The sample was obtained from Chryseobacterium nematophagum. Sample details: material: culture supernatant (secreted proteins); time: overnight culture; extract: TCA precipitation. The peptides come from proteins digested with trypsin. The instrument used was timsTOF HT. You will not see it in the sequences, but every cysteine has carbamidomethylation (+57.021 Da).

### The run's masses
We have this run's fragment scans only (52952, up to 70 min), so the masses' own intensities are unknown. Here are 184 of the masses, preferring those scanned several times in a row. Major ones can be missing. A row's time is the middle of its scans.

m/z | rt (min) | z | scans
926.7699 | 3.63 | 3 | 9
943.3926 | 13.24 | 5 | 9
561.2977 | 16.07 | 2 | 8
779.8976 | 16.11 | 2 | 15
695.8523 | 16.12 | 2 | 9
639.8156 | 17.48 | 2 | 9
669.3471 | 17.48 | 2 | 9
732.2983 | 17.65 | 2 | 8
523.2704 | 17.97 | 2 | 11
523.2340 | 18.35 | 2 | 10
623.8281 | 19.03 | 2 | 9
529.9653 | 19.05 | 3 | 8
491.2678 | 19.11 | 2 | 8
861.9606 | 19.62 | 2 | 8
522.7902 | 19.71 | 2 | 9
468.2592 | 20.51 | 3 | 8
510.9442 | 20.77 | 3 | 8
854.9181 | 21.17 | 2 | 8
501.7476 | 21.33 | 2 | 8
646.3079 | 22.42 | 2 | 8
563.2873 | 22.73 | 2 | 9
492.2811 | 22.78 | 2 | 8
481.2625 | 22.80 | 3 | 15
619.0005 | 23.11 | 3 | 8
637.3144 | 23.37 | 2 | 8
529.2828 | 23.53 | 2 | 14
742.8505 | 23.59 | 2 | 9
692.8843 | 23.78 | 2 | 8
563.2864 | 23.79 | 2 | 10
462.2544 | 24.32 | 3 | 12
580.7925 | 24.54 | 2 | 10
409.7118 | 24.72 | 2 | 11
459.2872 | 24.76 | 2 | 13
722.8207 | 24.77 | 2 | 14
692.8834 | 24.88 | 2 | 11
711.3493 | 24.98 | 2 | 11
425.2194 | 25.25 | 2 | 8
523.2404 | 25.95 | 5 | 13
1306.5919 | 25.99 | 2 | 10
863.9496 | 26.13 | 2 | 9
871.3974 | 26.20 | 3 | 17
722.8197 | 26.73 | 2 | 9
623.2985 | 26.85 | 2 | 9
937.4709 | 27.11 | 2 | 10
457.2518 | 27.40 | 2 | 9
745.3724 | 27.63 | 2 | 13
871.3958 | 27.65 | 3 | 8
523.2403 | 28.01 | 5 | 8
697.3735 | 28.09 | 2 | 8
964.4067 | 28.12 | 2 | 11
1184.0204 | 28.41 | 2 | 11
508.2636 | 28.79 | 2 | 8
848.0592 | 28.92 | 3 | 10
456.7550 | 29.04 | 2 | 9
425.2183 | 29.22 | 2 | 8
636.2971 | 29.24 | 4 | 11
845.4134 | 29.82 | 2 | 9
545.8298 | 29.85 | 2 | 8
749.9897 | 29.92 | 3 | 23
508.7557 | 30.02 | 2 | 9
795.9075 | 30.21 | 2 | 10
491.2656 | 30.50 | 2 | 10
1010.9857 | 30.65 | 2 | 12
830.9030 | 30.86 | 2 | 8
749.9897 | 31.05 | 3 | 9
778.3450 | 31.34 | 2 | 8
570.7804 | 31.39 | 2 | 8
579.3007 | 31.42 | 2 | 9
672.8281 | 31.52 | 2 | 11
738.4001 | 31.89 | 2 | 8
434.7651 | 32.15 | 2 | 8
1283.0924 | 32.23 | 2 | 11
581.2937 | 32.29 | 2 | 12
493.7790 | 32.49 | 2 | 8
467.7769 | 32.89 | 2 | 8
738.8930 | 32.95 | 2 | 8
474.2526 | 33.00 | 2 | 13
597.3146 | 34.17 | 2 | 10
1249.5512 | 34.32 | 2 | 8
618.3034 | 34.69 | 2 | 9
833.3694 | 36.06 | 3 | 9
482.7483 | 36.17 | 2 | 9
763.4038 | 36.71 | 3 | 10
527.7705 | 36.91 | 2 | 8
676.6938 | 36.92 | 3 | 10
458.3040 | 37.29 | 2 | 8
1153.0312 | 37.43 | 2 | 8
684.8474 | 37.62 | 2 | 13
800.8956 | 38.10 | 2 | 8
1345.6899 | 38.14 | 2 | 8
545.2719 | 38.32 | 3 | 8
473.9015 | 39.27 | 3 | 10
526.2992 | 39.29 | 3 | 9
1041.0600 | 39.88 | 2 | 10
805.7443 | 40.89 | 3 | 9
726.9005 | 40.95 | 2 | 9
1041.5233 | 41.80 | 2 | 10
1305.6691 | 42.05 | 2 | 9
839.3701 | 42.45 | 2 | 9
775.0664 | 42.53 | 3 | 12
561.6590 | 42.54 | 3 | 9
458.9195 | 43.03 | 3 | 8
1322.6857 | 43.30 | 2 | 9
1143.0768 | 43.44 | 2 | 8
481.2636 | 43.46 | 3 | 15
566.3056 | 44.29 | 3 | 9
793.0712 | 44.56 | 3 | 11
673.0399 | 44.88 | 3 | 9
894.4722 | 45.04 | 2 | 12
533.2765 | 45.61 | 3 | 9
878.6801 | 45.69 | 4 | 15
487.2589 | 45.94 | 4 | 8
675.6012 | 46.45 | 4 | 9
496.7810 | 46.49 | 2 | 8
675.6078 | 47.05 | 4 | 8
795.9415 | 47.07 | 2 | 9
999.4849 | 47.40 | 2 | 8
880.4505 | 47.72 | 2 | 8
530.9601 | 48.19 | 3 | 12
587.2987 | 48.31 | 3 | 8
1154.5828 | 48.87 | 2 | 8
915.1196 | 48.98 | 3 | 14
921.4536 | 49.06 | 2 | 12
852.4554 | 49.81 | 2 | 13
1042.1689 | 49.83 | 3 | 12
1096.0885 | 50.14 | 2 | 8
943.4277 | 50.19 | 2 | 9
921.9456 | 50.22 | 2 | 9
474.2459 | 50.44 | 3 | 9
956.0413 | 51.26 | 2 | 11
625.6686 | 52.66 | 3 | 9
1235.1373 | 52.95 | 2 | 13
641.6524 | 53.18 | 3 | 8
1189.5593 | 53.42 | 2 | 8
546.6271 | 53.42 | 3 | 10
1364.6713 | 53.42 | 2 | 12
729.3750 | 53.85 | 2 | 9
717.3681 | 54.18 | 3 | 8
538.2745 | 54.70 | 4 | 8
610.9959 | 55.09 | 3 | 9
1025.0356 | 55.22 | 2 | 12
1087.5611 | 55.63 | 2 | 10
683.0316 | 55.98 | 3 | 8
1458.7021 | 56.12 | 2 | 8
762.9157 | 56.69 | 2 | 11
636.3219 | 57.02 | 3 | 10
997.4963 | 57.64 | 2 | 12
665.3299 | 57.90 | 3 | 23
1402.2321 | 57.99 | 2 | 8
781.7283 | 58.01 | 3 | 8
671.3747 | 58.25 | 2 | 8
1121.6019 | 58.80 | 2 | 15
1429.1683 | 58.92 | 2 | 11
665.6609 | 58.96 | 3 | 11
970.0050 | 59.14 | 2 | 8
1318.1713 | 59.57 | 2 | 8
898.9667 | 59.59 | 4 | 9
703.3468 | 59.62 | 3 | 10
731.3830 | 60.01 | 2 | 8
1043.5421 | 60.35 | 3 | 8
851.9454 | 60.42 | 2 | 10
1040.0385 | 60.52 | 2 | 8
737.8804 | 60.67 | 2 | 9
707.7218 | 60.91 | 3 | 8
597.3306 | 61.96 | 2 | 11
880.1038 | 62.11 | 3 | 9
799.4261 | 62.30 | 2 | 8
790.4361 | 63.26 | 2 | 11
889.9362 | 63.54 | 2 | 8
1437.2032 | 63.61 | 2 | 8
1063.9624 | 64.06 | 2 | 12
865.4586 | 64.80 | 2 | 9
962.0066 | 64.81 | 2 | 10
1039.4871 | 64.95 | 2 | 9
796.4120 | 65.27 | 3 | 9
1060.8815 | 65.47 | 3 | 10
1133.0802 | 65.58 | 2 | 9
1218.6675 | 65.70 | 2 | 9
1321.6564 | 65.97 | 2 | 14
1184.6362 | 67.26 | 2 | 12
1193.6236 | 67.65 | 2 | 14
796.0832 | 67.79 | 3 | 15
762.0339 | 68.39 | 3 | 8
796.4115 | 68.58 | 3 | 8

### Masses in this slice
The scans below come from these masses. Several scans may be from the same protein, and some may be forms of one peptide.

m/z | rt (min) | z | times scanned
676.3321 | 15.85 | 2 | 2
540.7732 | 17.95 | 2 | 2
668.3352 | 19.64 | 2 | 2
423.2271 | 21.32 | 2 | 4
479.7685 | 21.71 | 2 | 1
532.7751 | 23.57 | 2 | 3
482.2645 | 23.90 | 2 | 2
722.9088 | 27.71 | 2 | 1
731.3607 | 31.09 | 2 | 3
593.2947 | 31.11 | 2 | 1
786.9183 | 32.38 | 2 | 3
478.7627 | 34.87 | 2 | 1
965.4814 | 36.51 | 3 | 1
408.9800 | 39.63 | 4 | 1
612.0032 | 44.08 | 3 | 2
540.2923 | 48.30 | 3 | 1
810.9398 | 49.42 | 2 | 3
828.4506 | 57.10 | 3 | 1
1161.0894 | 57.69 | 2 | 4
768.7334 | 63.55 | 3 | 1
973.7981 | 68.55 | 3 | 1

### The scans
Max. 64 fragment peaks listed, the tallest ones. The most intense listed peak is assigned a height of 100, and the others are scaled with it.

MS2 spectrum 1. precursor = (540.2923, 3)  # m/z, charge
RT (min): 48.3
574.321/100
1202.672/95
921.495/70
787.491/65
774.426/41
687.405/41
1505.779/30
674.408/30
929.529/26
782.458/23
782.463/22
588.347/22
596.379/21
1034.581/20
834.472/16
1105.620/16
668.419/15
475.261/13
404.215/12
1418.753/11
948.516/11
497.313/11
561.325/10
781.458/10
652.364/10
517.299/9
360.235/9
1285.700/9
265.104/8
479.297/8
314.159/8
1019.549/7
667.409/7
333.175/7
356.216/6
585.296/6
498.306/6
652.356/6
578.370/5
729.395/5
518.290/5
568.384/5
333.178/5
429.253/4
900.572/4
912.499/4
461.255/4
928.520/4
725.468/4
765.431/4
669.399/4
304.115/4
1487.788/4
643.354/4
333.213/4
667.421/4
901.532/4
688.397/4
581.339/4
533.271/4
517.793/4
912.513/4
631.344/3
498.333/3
Suggested sequence: LSDTPAIFWLDKGR
ID confidence: 0.99
Peak identities: 304.115 [int SDT], 360.235 [y3], 429.253 [int PAIF], 461.255 [y7^2], 475.261 [y4], 517.793 [y8^2], 585.296 [b6], 588.347 [y5], 643.354 [y11-H2O^2], 652.364 [y11^2], 774.426 [y6], 921.495 [y7], 1034.581 [y8], 1105.620 [y9], 1202.672 [y10], 1285.700 [y11-H2O], 1418.753 [y12], 1487.788 [y13-H2O], 1505.779 [y13]
Apparently also in the isolation window: KAPVTVANFIGLAEGK (3+), giving 333.178 [y3], 404.215 [y4], 497.313 [b5], 517.299 [y5], 574.321 [y6], 596.379 [b6], 687.405 [y7], 781.458 [b8], 834.472 [y8], 948.516 [y9], 1019.549 [y10]

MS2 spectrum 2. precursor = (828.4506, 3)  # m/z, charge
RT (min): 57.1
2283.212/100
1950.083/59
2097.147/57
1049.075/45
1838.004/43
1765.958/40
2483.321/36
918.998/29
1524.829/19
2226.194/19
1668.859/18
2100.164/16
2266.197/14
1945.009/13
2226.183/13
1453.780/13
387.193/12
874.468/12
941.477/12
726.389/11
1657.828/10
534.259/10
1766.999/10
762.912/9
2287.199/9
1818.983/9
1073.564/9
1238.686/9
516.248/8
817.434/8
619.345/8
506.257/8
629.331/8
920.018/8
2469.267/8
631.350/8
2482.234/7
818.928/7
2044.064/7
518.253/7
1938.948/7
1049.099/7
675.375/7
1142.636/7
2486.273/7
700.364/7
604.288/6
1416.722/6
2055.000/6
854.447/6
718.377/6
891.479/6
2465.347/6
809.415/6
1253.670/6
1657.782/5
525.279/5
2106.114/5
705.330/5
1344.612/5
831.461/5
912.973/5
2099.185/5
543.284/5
Suggested sequence: SLGEFLALQASLEHLAQTQGNKK
ID confidence: 0.99
Peak identities: 387.193 [b4], 516.248 [b5-H2O], 534.259 [b5], 629.331 [b6-H2O], 675.375 [y6], 700.364 [b7-H2O], 718.377 [b7], 762.912 [y14^2], 831.461 [b8], 874.468 [y8], 918.998 [y17^2], 1049.075 [y19^2], 1253.670 [y11], 1453.780 [y13], 1524.829 [y14], 1765.958 [y16], 1818.983 [y17-H2O], 1950.083 [y18], 2097.147 [y19], 2226.183 [y20], 2266.197 [y21-NH3], 2283.212 [y21], 2483.321 [parent]

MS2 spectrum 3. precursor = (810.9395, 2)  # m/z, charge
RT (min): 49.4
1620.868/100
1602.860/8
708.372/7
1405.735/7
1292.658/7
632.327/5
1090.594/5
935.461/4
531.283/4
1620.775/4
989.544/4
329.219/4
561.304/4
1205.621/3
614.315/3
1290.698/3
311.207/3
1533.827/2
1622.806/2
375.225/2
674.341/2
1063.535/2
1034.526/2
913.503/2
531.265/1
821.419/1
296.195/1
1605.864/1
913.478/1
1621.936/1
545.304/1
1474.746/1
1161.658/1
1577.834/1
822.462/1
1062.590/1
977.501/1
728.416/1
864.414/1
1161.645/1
Suggested sequence: SKLSDTPAIFWLDK
ID confidence: 0.99
Peak identities: 311.207 [b3-H2O], 329.219 [b3], 375.225 [y3], 531.283 [b5], 561.304 [y4], 614.315 [b6-H2O], 632.327 [b6], 708.372 [y5], 728.416 [int PAIFWL], 913.503 [b9], 989.544 [y8], 1090.594 [y9], 1205.621 [y10], 1292.658 [y11], 1405.735 [y12], 1474.746 [b13], 1533.827 [y13], 1620.868 [parent]

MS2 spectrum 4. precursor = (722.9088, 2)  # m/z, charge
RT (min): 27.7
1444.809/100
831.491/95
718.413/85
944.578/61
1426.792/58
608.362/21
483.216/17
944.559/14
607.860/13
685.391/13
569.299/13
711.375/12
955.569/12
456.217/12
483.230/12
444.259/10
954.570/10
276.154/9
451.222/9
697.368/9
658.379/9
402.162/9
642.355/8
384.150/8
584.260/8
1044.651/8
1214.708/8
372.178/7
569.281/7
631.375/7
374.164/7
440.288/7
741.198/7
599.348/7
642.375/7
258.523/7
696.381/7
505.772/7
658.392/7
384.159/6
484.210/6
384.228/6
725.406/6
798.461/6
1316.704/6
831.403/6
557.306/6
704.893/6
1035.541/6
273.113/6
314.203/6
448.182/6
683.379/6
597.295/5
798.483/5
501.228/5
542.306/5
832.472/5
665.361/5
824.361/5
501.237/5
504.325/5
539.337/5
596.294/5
Suggested sequence: ETGNVLLSQKVEK
ID confidence: 0.99
Peak identities: 276.154 [y2], 374.164 [a4], 384.150 [b4-H2O], 402.162 [b4], 440.288 [int NVLL], 483.216 [b5-H2O], 484.210 [b5-NH3], 501.228 [b5], 596.294 [b6-H2O], 597.295 [b6-NH3], 599.348 [y11-NH3^2], 607.860 [y11^2], 631.375 [y5], 658.379 [y12^2], 718.413 [y6], 831.491 [y7], 944.578 [y8], 1214.708 [y11]

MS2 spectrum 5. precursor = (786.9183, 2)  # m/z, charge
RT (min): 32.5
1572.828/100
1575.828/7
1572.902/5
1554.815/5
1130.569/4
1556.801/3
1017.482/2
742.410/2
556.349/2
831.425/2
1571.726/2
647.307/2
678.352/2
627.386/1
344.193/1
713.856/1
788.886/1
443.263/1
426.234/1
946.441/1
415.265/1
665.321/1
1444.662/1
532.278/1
Suggested sequence: KSQVLADALDEANAK
ID confidence: 0.99
Peak identities: 344.193 [b3], 415.265 [a4], 426.234 [b4-NH3], 443.263 [b4], 532.278 [y5], 556.349 [b5], 627.386 [b6], 647.307 [y6], 678.352 [b13^2], 713.856 [b14^2], 742.410 [b7], 831.425 [y8], 946.441 [y9], 1017.482 [y10], 1130.569 [y11], 1572.828 [parent]

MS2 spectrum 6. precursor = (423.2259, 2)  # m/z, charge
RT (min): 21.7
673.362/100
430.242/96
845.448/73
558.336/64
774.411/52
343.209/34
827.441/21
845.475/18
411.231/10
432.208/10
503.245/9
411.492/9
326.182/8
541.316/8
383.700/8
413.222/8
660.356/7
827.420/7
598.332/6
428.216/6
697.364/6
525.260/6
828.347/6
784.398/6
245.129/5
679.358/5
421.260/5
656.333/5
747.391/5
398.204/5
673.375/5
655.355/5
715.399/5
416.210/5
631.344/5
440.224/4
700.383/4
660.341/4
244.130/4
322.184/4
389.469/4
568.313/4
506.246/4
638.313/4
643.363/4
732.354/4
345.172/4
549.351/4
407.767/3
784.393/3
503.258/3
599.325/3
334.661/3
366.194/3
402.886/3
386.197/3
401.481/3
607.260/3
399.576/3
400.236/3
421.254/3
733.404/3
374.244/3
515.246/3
Suggested sequence: ATDKSPAR
ID confidence: 0.99
Peak identities: 244.130 [int DK], 326.182 [y3-NH3], 343.209 [y3], 398.204 [b4-H2O], 416.210 [b4], 428.216 [int DKSP], 430.242 [y4], 432.208 [int TDKS], 503.245 [b5], 541.316 [y5-NH3], 558.336 [y5], 655.355 [y6-H2O], 656.333 [y6-NH3], 673.362 [y6], 774.411 [y7], 845.448 [parent]

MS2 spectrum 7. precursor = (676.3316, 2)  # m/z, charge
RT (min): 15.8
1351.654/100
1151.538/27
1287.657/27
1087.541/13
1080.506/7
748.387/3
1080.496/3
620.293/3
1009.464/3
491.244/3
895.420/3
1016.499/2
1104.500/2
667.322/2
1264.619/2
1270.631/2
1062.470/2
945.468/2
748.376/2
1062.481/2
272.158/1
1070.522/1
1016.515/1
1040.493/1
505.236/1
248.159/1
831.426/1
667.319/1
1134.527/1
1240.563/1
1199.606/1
Suggested sequence: SIAANM[Oxidation]KENETK
ID confidence: 0.99
Peak identities: 248.159 [y2], 272.158 [b3], 491.244 [y4], 505.236 [y8^2], 620.293 [y5], 667.322 [parent-H2O^2], 748.387 [y6], 831.426 [y7-CH4SO], 895.420 [y7], 945.468 [y8-CH4SO], 1009.464 [y8], 1016.499 [y9-CH4SO], 1062.481 [y9-H2O], 1080.496 [y9], 1087.541 [y10-CH4SO], 1104.500 [b10], 1134.527 [y10-NH3], 1151.538 [y10], 1264.619 [y11], 1351.654 [parent]

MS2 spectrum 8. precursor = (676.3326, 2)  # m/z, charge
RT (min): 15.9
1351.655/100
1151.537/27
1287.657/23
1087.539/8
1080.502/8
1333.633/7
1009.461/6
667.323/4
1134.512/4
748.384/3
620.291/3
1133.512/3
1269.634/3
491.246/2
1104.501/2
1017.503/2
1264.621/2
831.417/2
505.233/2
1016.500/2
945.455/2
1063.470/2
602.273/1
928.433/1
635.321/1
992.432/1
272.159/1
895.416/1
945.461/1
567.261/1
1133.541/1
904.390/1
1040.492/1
The same precursor as scan 7 and at about the same time. Recurring here: scan 7's y5, y6, y7, y8, y8^2, y9, y10 and y11.
Suggested sequence: SIAANM[Oxidation]KENETK
ID confidence: 0.99
Peak identities: 272.159 [b3], 491.246 [y4], 505.233 [y8^2], 567.261 [y10-H2O^2], 602.273 [y5-H2O], 620.291 [y5], 667.323 [parent-H2O^2], 748.384 [y6], 831.417 [y7-CH4SO], 895.416 [y7], 945.461 [y8-CH4SO], 992.432 [y8-NH3], 1009.461 [y8], 1016.500 [y9-CH4SO], 1017.503 [y9-CH4SO iso1], 1063.470 [y9-NH3], 1080.502 [y9], 1087.539 [y10-CH4SO], 1104.501 [b10], 1133.512 [y10-H2O], 1134.512 [y10-NH3], 1151.537 [y10], 1264.621 [y11], 1351.655 [parent]

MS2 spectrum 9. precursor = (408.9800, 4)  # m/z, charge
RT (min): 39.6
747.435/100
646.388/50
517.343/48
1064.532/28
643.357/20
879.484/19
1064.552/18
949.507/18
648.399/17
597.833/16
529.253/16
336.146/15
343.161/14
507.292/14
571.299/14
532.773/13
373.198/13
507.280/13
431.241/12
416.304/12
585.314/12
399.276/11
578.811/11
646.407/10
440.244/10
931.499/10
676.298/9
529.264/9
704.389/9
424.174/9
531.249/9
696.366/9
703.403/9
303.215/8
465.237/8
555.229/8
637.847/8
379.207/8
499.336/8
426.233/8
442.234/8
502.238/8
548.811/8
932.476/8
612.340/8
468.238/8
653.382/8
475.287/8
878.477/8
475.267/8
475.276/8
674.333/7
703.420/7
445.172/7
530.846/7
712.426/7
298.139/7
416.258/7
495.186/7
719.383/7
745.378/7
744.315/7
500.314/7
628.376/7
Suggested sequence: ILDVKDAMTETLKR
ID confidence: 0.99
Peak identities: 303.215 [y2], 399.276 [y3-NH3], 416.304 [y3], 431.241 [y11^3], 475.267 [y8^2], 499.336 [y4-H2O], 500.314 [y4-NH3], 507.280 [y13^3], 517.343 [y4], 532.773 [y9^2], 628.376 [y5-H2O], 637.847 [y11-NH3^2], 646.388 [y5], 747.435 [y6], 878.477 [y7], 931.499 [y8-H2O], 932.476 [y8-NH3], 949.507 [y8], 1064.532 [y9]

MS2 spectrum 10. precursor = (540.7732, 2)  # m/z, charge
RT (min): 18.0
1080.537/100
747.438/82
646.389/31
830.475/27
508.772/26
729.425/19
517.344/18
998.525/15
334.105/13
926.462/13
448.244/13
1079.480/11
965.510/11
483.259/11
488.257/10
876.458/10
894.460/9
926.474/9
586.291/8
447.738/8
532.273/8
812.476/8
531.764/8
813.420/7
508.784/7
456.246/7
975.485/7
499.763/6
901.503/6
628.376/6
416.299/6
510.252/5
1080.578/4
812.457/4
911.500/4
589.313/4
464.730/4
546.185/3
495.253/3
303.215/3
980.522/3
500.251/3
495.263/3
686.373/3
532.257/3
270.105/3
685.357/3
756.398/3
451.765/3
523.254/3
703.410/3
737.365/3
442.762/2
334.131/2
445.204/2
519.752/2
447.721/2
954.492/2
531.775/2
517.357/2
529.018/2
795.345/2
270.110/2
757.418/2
Relative to scan 9, the neutral mass is about 552.36 Da lighter. Shared peaks include scan 9's y2, y3, y4, y5 and y6.
Suggested sequence: DAM[Oxidation]TETLKR
ID confidence: 0.99
Peak identities: 270.110 [b3-CH4SO], 303.215 [y2], 334.105 [b3], 416.299 [y3], 445.204 [b8-NH3^2], 447.738 [y7^2], 483.259 [y8^2], 508.772 [parent-CH4SO^2], 517.344 [y4], 531.764 [parent-H2O^2], 532.257 [parent-NH3^2], 546.185 [b5-H2O], 628.376 [y5-H2O], 646.389 [y5], 729.425 [y6-H2O], 747.438 [y6], 830.475 [y7-CH4SO], 876.458 [y7-H2O], 894.460 [y7], 965.510 [y8], 1080.537 [parent]

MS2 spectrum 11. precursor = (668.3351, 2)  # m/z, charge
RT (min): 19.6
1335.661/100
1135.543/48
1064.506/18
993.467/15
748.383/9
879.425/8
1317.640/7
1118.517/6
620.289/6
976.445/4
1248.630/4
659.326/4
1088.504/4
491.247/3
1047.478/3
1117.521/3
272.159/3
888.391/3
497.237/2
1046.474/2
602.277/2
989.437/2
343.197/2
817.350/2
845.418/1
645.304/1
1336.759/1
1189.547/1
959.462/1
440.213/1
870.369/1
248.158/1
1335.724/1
Compared with scan 7, the neutral mass is about 15.99 Da lighter. The peaks in common include scan 7's b3, y2, y4, y5 and y6. Moved by the same mass, divided by the ion's charge: scan 7's b10 to 1088.504, y7 to 879.425, y8 to 993.467, y8^2 to 497.237, y9 to 1064.506.
Suggested sequence: SIAANMKENETK
ID confidence: 0.99
Peak identities: 248.158 [y2], 272.159 [b3], 343.197 [b4], 440.213 [y7^2], 491.247 [y4], 497.237 [y8^2], 602.277 [y5-H2O], 620.289 [y5], 659.326 [parent-H2O^2], 748.383 [y6], 845.418 [b8], 879.425 [y7], 959.462 [b9], 976.445 [y8-NH3], 993.467 [y8], 1047.478 [y9-NH3], 1064.506 [y9], 1088.504 [b10], 1117.521 [y10-H2O], 1118.517 [y10-NH3], 1135.543 [y10], 1189.547 [b11], 1248.630 [y11], 1335.661 [parent]

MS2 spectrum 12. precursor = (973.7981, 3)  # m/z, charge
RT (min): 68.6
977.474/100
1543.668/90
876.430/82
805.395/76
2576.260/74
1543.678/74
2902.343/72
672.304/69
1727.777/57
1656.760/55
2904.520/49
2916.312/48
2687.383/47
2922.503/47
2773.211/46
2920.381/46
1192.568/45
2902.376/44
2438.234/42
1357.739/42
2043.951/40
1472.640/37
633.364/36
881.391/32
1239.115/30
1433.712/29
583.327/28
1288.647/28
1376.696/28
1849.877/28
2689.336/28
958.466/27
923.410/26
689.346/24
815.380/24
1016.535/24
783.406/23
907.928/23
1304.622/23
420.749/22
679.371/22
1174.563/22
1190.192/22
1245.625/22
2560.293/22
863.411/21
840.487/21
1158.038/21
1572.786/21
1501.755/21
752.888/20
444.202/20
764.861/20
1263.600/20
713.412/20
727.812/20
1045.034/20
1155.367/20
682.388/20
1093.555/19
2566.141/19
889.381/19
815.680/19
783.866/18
Suggested sequence: GSHYYLAMYWAEALASQTADTEIAEK
ID confidence: 0.90
Peak identities: 672.304 [b11^2], 727.812 [b12-H2O^2], 805.395 [y7], 876.430 [y8], 907.928 [b16^2], 923.410 [b8], 977.474 [y9], 1174.563 [y11-H2O], 1192.568 [y11], 1263.600 [y12], 1376.696 [y13], 1472.640 [b12], 1543.668 [b13], 1656.760 [b14], 1727.777 [b15], 2043.951 [b18], 2773.211 [b25]

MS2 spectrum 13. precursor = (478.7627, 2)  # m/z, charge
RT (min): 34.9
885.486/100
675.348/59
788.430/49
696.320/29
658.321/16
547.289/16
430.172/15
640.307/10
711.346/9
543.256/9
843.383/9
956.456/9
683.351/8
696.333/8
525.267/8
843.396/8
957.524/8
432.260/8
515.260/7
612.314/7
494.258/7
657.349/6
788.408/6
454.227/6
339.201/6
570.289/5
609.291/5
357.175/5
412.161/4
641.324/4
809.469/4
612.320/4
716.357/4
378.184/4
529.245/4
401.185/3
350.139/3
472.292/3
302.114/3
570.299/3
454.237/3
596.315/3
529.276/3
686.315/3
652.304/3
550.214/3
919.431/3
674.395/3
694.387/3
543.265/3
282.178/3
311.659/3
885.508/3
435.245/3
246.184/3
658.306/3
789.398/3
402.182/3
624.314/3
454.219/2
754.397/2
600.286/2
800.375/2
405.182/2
Suggested sequence: APIQDWVK
ID confidence: 0.99
Peak identities: 246.184 [y2], 282.178 [b3], 302.114 [int DW], 339.201 [int PIQ], 357.175 [int IQD], 401.185 [int DWV], 430.172 [int QDW], 432.260 [y3], 454.227 [int PIQD], 525.267 [b5], 529.276 [y4-H2O], 543.256 [int IQDW], 547.289 [y4], 640.307 [int PIQDW], 658.321 [y5-NH3], 675.348 [y5], 683.351 [a6], 711.346 [b6], 788.430 [y6], 885.486 [y7]

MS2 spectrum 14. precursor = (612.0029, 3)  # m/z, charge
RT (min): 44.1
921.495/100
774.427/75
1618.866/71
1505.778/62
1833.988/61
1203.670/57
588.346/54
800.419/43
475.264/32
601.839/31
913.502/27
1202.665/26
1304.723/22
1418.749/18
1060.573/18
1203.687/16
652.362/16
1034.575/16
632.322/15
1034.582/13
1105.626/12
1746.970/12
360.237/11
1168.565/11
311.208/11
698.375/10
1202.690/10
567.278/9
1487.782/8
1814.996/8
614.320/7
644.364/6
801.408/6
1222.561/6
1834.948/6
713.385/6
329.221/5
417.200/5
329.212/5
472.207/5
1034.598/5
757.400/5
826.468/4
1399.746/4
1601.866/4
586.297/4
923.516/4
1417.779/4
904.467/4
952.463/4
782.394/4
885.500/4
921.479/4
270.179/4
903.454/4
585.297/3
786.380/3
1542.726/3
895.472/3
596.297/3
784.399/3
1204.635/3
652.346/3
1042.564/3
Compared with scan 3, the neutral mass is about 213.12 Da heavier. Shared peaks include scan 3's b3, b6 and b9. Moved by the same mass: that scan's y3 to 588.346 (y5 here), y4 to 774.427 (y6 here), y5 to 921.495 (y7 here), y8 to 1202.665 (y10 here), y10 to 1418.749 (y12 here).
Suggested sequence: SKLSDTPAIFWLDKGR
ID confidence: 0.99
Peak identities: 311.208 [b3-H2O], 329.221 [b3], 360.237 [y3], 417.200 [int LSDT], 475.264 [y4], 588.346 [y5], 601.839 [y10^2], 614.320 [b6-H2O], 632.322 [b6], 652.362 [y11^2], 757.400 [y6-NH3], 774.427 [y6], 800.419 [b8], 904.467 [y7-NH3], 913.502 [b9], 921.495 [y7], 1034.575 [y8], 1042.564 [b10-H2O], 1060.573 [b10], 1105.626 [y9], 1202.665 [y10], 1418.749 [y12], 1487.782 [y13-H2O], 1505.778 [y13], 1618.866 [y14], 1746.970 [y15], 1833.988 [parent]

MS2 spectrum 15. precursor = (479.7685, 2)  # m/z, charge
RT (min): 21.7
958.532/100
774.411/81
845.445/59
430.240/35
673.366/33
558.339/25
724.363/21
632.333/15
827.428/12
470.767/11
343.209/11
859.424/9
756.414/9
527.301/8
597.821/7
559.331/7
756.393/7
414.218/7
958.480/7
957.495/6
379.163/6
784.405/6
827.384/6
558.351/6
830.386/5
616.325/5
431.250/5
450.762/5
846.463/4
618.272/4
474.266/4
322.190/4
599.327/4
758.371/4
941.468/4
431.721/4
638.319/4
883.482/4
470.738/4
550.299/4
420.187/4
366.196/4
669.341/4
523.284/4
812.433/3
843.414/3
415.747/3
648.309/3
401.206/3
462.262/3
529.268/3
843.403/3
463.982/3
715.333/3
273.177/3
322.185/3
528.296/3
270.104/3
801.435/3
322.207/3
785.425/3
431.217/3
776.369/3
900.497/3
Compared with scan 6, the neutral mass is about 113.09 Da heavier. Shared peaks include scan 6's y3, y4, y5, y6 and y7. Shifted by that mass: that scan's b5 to 616.325 (b6 here).
Suggested sequence: LATDKSPAR
ID confidence: 0.99
Peak identities: 343.209 [y3], 401.206 [b4], 414.218 [y8-H2O^2], 430.240 [y4], 470.767 [parent-H2O^2], 558.339 [y5], 616.325 [b6], 673.366 [y6], 756.393 [y7-H2O], 774.411 [y7], 784.405 [b8], 827.428 [y8-H2O], 845.445 [y8], 958.532 [parent]

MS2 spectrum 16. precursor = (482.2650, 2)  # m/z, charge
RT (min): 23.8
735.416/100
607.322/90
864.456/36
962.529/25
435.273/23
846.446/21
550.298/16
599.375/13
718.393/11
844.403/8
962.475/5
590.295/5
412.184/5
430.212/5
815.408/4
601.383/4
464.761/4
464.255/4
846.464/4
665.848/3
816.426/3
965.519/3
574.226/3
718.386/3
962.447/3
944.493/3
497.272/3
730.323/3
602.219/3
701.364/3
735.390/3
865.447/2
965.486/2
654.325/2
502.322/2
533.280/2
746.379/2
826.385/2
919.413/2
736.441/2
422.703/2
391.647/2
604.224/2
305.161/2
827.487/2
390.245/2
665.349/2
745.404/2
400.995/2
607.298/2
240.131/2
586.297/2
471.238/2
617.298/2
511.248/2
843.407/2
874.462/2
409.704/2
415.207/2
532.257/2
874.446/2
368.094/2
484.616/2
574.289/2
Suggested sequence: VEKGDIFR
ID confidence: 0.99
Peak identities: 305.161 [y2-NH3], 435.273 [y3], 511.248 [b5-H2O], 533.280 [y4-NH3], 550.298 [y4], 590.295 [y5-NH3], 607.322 [y5], 718.386 [y6-NH3], 735.416 [y6], 846.446 [y7-H2O], 864.456 [y7]

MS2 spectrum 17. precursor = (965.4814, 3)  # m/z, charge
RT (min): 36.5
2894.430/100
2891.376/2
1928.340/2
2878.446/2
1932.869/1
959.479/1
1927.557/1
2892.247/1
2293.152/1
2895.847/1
Suggested sequence: ENETKINEELIGAQGKPQEIDGYYR
ID confidence: 0.60
Peak identities: 959.479 [parent-H2O^3], 2293.152 [y20], 2894.430 [parent]

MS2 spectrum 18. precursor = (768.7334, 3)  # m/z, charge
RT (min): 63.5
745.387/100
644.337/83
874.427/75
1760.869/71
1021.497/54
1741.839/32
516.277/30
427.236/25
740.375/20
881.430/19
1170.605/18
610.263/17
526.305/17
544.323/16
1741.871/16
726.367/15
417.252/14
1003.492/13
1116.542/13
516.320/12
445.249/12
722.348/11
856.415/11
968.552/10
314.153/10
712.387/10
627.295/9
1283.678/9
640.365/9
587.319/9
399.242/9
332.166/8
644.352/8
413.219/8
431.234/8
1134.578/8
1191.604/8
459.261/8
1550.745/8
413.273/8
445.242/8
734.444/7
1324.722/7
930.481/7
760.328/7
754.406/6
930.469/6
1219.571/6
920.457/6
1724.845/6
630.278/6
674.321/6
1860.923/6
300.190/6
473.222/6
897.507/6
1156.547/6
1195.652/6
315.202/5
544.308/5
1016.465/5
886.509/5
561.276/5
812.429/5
Suggested sequence: MLSIVPLMNGGGLFETGAGGSAPK
ID confidence: 0.99
Peak identities: 300.190 [int SIV], 314.153 [b3-H2O], 315.202 [y3], 332.166 [b3], 417.252 [a4], 427.236 [b4-H2O], 445.249 [b4], 459.261 [y5], 516.277 [y6], 516.320 [a5], 526.305 [b5-H2O], 544.323 [b5], 587.319 [y7], 644.337 [y8], 745.387 [y9], 856.415 [y10-H2O], 874.427 [y10], 930.469 [y20^2], 1003.492 [y11-H2O], 1021.497 [y11], 1134.578 [y12], 1170.605 [b12], 1191.604 [y13], 1283.678 [b13], 1550.745 [y17], 1760.869 [y19]

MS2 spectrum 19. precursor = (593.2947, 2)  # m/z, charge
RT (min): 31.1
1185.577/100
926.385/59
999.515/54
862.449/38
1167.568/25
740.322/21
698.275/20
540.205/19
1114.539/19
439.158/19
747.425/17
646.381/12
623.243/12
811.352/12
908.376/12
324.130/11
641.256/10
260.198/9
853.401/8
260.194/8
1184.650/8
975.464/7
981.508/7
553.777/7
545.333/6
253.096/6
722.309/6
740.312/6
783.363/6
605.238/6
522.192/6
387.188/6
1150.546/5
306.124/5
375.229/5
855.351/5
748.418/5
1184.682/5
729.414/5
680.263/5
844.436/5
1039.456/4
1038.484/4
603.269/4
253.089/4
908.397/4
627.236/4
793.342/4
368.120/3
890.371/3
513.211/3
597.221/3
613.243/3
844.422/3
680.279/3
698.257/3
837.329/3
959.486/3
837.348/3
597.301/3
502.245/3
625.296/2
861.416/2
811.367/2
Suggested sequence: ADHDTTGLDIK
ID confidence: 0.99
Peak identities: 253.096 [int DH], 260.198 [y2], 306.124 [b3-H2O], 324.130 [b3], 368.120 [int DHD], 375.229 [y3], 387.188 [int TGLD], 439.158 [b4], 522.192 [b5-H2O], 540.205 [b5], 545.333 [y5], 623.243 [b6-H2O], 641.256 [b6], 646.381 [y6], 680.263 [b7-H2O], 698.275 [b7], 729.414 [y7-H2O], 747.425 [y7], 783.363 [a8], 793.342 [b8-H2O], 811.352 [b8], 844.436 [y8-H2O], 862.449 [y8], 908.376 [b9-H2O], 926.385 [b9], 981.508 [y9-H2O], 999.515 [y9], 1039.456 [b10], 1114.539 [y10], 1185.577 [parent]

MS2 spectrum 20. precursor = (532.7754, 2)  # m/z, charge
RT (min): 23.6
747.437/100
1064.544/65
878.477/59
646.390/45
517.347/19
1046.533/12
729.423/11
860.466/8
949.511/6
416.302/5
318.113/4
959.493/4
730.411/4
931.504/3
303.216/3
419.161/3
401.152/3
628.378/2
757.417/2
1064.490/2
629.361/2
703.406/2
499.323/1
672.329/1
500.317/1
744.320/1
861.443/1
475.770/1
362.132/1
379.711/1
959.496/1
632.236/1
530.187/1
Against scan 10, the neutral mass is about 16.00 Da lighter. The peaks in common include scan 10's y2, y3, y4, y5 and y6. Moved by the same mass: that scan's b3 to 318.113, y7 to 878.477, y8 to 949.511.
Suggested sequence: DAMTETLKR
ID confidence: 0.99
Peak identities: 303.216 [y2], 318.113 [b3], 401.152 [b4-H2O], 416.302 [y3], 419.161 [b4], 500.317 [y4-NH3], 517.347 [y4], 628.378 [y5-H2O], 629.361 [y5-NH3], 646.390 [y5], 729.423 [y6-H2O], 730.411 [y6-NH3], 744.320 [b7-H2O], 747.437 [y6], 860.466 [y7-H2O], 878.477 [y7], 931.504 [y8-H2O], 949.511 [y8], 1064.544 [parent]

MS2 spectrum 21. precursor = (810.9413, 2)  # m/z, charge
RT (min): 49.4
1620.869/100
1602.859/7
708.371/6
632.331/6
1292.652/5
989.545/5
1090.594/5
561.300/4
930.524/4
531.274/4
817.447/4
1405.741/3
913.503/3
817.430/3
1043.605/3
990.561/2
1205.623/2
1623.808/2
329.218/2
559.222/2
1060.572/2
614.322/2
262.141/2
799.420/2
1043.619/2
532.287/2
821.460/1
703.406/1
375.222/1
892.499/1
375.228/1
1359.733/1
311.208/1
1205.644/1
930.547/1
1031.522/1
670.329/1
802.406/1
Same precursor as scan 3 and at about the same time. The peaks in common include that scan's y3, y4, y5, y8, y9, y10, y11 and y12.
Suggested sequence: SKLSDTPAIFWLDK
ID confidence: 0.99
Peak identities: 262.141 [y2], 311.208 [b3-H2O], 329.218 [b3], 375.222 [y3], 531.274 [b5], 561.300 [y4], 614.322 [b6-H2O], 632.331 [b6], 708.371 [y5], 802.406 [parent-NH3^2], 821.460 [y6], 892.499 [y7], 913.503 [b9], 989.545 [y8], 1060.572 [b10], 1090.594 [y9], 1205.623 [y10], 1292.652 [y11], 1359.733 [b12], 1405.741 [y12], 1620.869 [parent]

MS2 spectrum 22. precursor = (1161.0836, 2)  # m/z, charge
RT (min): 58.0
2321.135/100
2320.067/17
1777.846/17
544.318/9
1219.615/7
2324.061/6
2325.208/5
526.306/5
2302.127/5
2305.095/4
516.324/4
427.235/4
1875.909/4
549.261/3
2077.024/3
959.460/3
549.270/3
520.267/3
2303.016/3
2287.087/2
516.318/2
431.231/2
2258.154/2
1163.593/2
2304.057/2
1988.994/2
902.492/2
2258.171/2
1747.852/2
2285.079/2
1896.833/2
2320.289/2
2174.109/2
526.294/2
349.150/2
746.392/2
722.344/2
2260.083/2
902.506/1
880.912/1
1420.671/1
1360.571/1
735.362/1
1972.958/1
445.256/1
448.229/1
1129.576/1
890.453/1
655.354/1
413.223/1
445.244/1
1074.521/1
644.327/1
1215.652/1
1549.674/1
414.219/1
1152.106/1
Suggested sequence: unknown

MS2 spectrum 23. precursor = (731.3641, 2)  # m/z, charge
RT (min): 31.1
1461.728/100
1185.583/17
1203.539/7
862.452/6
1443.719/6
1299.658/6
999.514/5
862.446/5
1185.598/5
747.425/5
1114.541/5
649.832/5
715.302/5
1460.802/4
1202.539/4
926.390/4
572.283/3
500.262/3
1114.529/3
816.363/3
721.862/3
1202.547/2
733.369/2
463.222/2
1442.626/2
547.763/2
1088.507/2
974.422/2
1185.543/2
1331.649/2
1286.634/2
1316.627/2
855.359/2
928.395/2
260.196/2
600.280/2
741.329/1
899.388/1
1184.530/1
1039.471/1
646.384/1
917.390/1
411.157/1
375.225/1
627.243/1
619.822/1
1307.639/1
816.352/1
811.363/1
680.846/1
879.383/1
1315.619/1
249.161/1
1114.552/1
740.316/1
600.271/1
Compared with scan 19, the neutral mass is about 276.14 Da heavier. Recurring here: scan 19's y2, y3, y6, y7, y8, y9 and y10. Shifted by that mass: that scan's b3 to 600.280 (b5 here), b4 to 715.302 (b6 here), b5 to 816.352 (b7 here), b6 to 917.390 (b8 here), b7 to 974.422 (b9 here).
Suggested sequence: YLADHDTTGLDIK
ID confidence: 0.99
Peak identities: 249.161 [a2], 260.196 [y2], 375.225 [y3], 463.222 [b4], 500.262 [y9^2], 572.283 [a5], 600.280 [b5], 646.384 [y6], 649.832 [y12^2], 715.302 [b6], 747.425 [y7], 816.352 [b7], 862.452 [y8], 899.388 [b8-H2O], 917.390 [b8], 974.422 [b9], 999.514 [y9], 1114.541 [y10], 1184.530 [b11-H2O], 1185.543 [b11-H2O iso1], 1185.583 [y11], 1202.539 [b11], 1315.619 [b12], 1316.627 [b12 iso1], 1461.728 [parent]

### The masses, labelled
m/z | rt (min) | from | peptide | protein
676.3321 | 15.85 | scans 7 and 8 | SIAANM[Oxidation]KENETK | Isocitrate dehydrogenase [NADP] (A0A3M7LB53)
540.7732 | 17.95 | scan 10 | DAM[Oxidation]TETLKR | Isocitrate dehydrogenase [NADP] (A0A3M7LB53)
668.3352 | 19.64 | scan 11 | SIAANMKENETK | Isocitrate dehydrogenase [NADP] (A0A3M7LB53)
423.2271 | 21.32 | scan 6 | ATDKSPAR | Isocitrate dehydrogenase [NADP] (A0A3M7LB53)
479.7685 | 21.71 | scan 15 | LATDKSPAR | Isocitrate dehydrogenase [NADP] (A0A3M7LB53)
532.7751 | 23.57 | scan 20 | DAMTETLKR | Isocitrate dehydrogenase [NADP] (A0A3M7LB53)
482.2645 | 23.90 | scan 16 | VEKGDIFR | Isocitrate dehydrogenase [NADP] (A0A3M7LB53)
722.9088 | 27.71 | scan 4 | ETGNVLLSQKVEK | Isocitrate dehydrogenase [NADP] (A0A3M7LB53)
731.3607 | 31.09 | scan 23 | YLADHDTTGLDIK | Isocitrate dehydrogenase [NADP] (A0A3M7LB53)
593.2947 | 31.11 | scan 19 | ADHDTTGLDIK | Isocitrate dehydrogenase [NADP] (A0A3M7LB53)
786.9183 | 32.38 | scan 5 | KSQVLADALDEANAK | Isocitrate dehydrogenase [NADP] (A0A3M7LB53)
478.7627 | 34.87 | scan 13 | APIQDWVK | Isocitrate dehydrogenase [NADP] (A0A3M7LB53)
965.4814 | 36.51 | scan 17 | ENETKINEELIGAQGKPQEIDGYYR (uncertain) | Isocitrate dehydrogenase [NADP] (A0A3M7LB53), if the peptide is right
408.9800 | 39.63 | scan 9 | ILDVKDAMTETLKR | Isocitrate dehydrogenase [NADP] (A0A3M7LB53)
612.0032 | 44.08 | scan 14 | SKLSDTPAIFWLDKGR | Isocitrate dehydrogenase [NADP] (A0A3M7LB53)
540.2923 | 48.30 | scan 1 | LSDTPAIFWLDKGR | Isocitrate dehydrogenase [NADP] (A0A3M7LB53)
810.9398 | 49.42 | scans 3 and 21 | SKLSDTPAIFWLDK | Isocitrate dehydrogenase [NADP] (A0A3M7LB53)
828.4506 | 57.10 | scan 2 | SLGEFLALQASLEHLAQTQGNKK | Isocitrate dehydrogenase [NADP] (A0A3M7LB53)
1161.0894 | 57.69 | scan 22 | unassigned | -
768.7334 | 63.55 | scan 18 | MLSIVPLMNGGGLFETGAGGSAPK | Isocitrate dehydrogenase [NADP] (A0A3M7LB53)
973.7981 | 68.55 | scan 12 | GSHYYLAMYWAEALASQTADTEIAEK | Isocitrate dehydrogenase [NADP] (A0A3M7LB53)

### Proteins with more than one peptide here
- Scans 1, 2, 3, 4, 5, 6, 7, 8, 9, 10, 11, 12, 13, 14, 15, 16, 18, 19, 20, 21 and 23: 17 peptides of Isocitrate dehydrogenase [NADP] (D1632_09180, A0A3M7LB53). These scans cover residues 439-456, 463-470, 476-491, 504-530, 564-587, 602-638, 640-648, 657-682 and 685-696 of its 739 residues. Scan 17 may belong here too.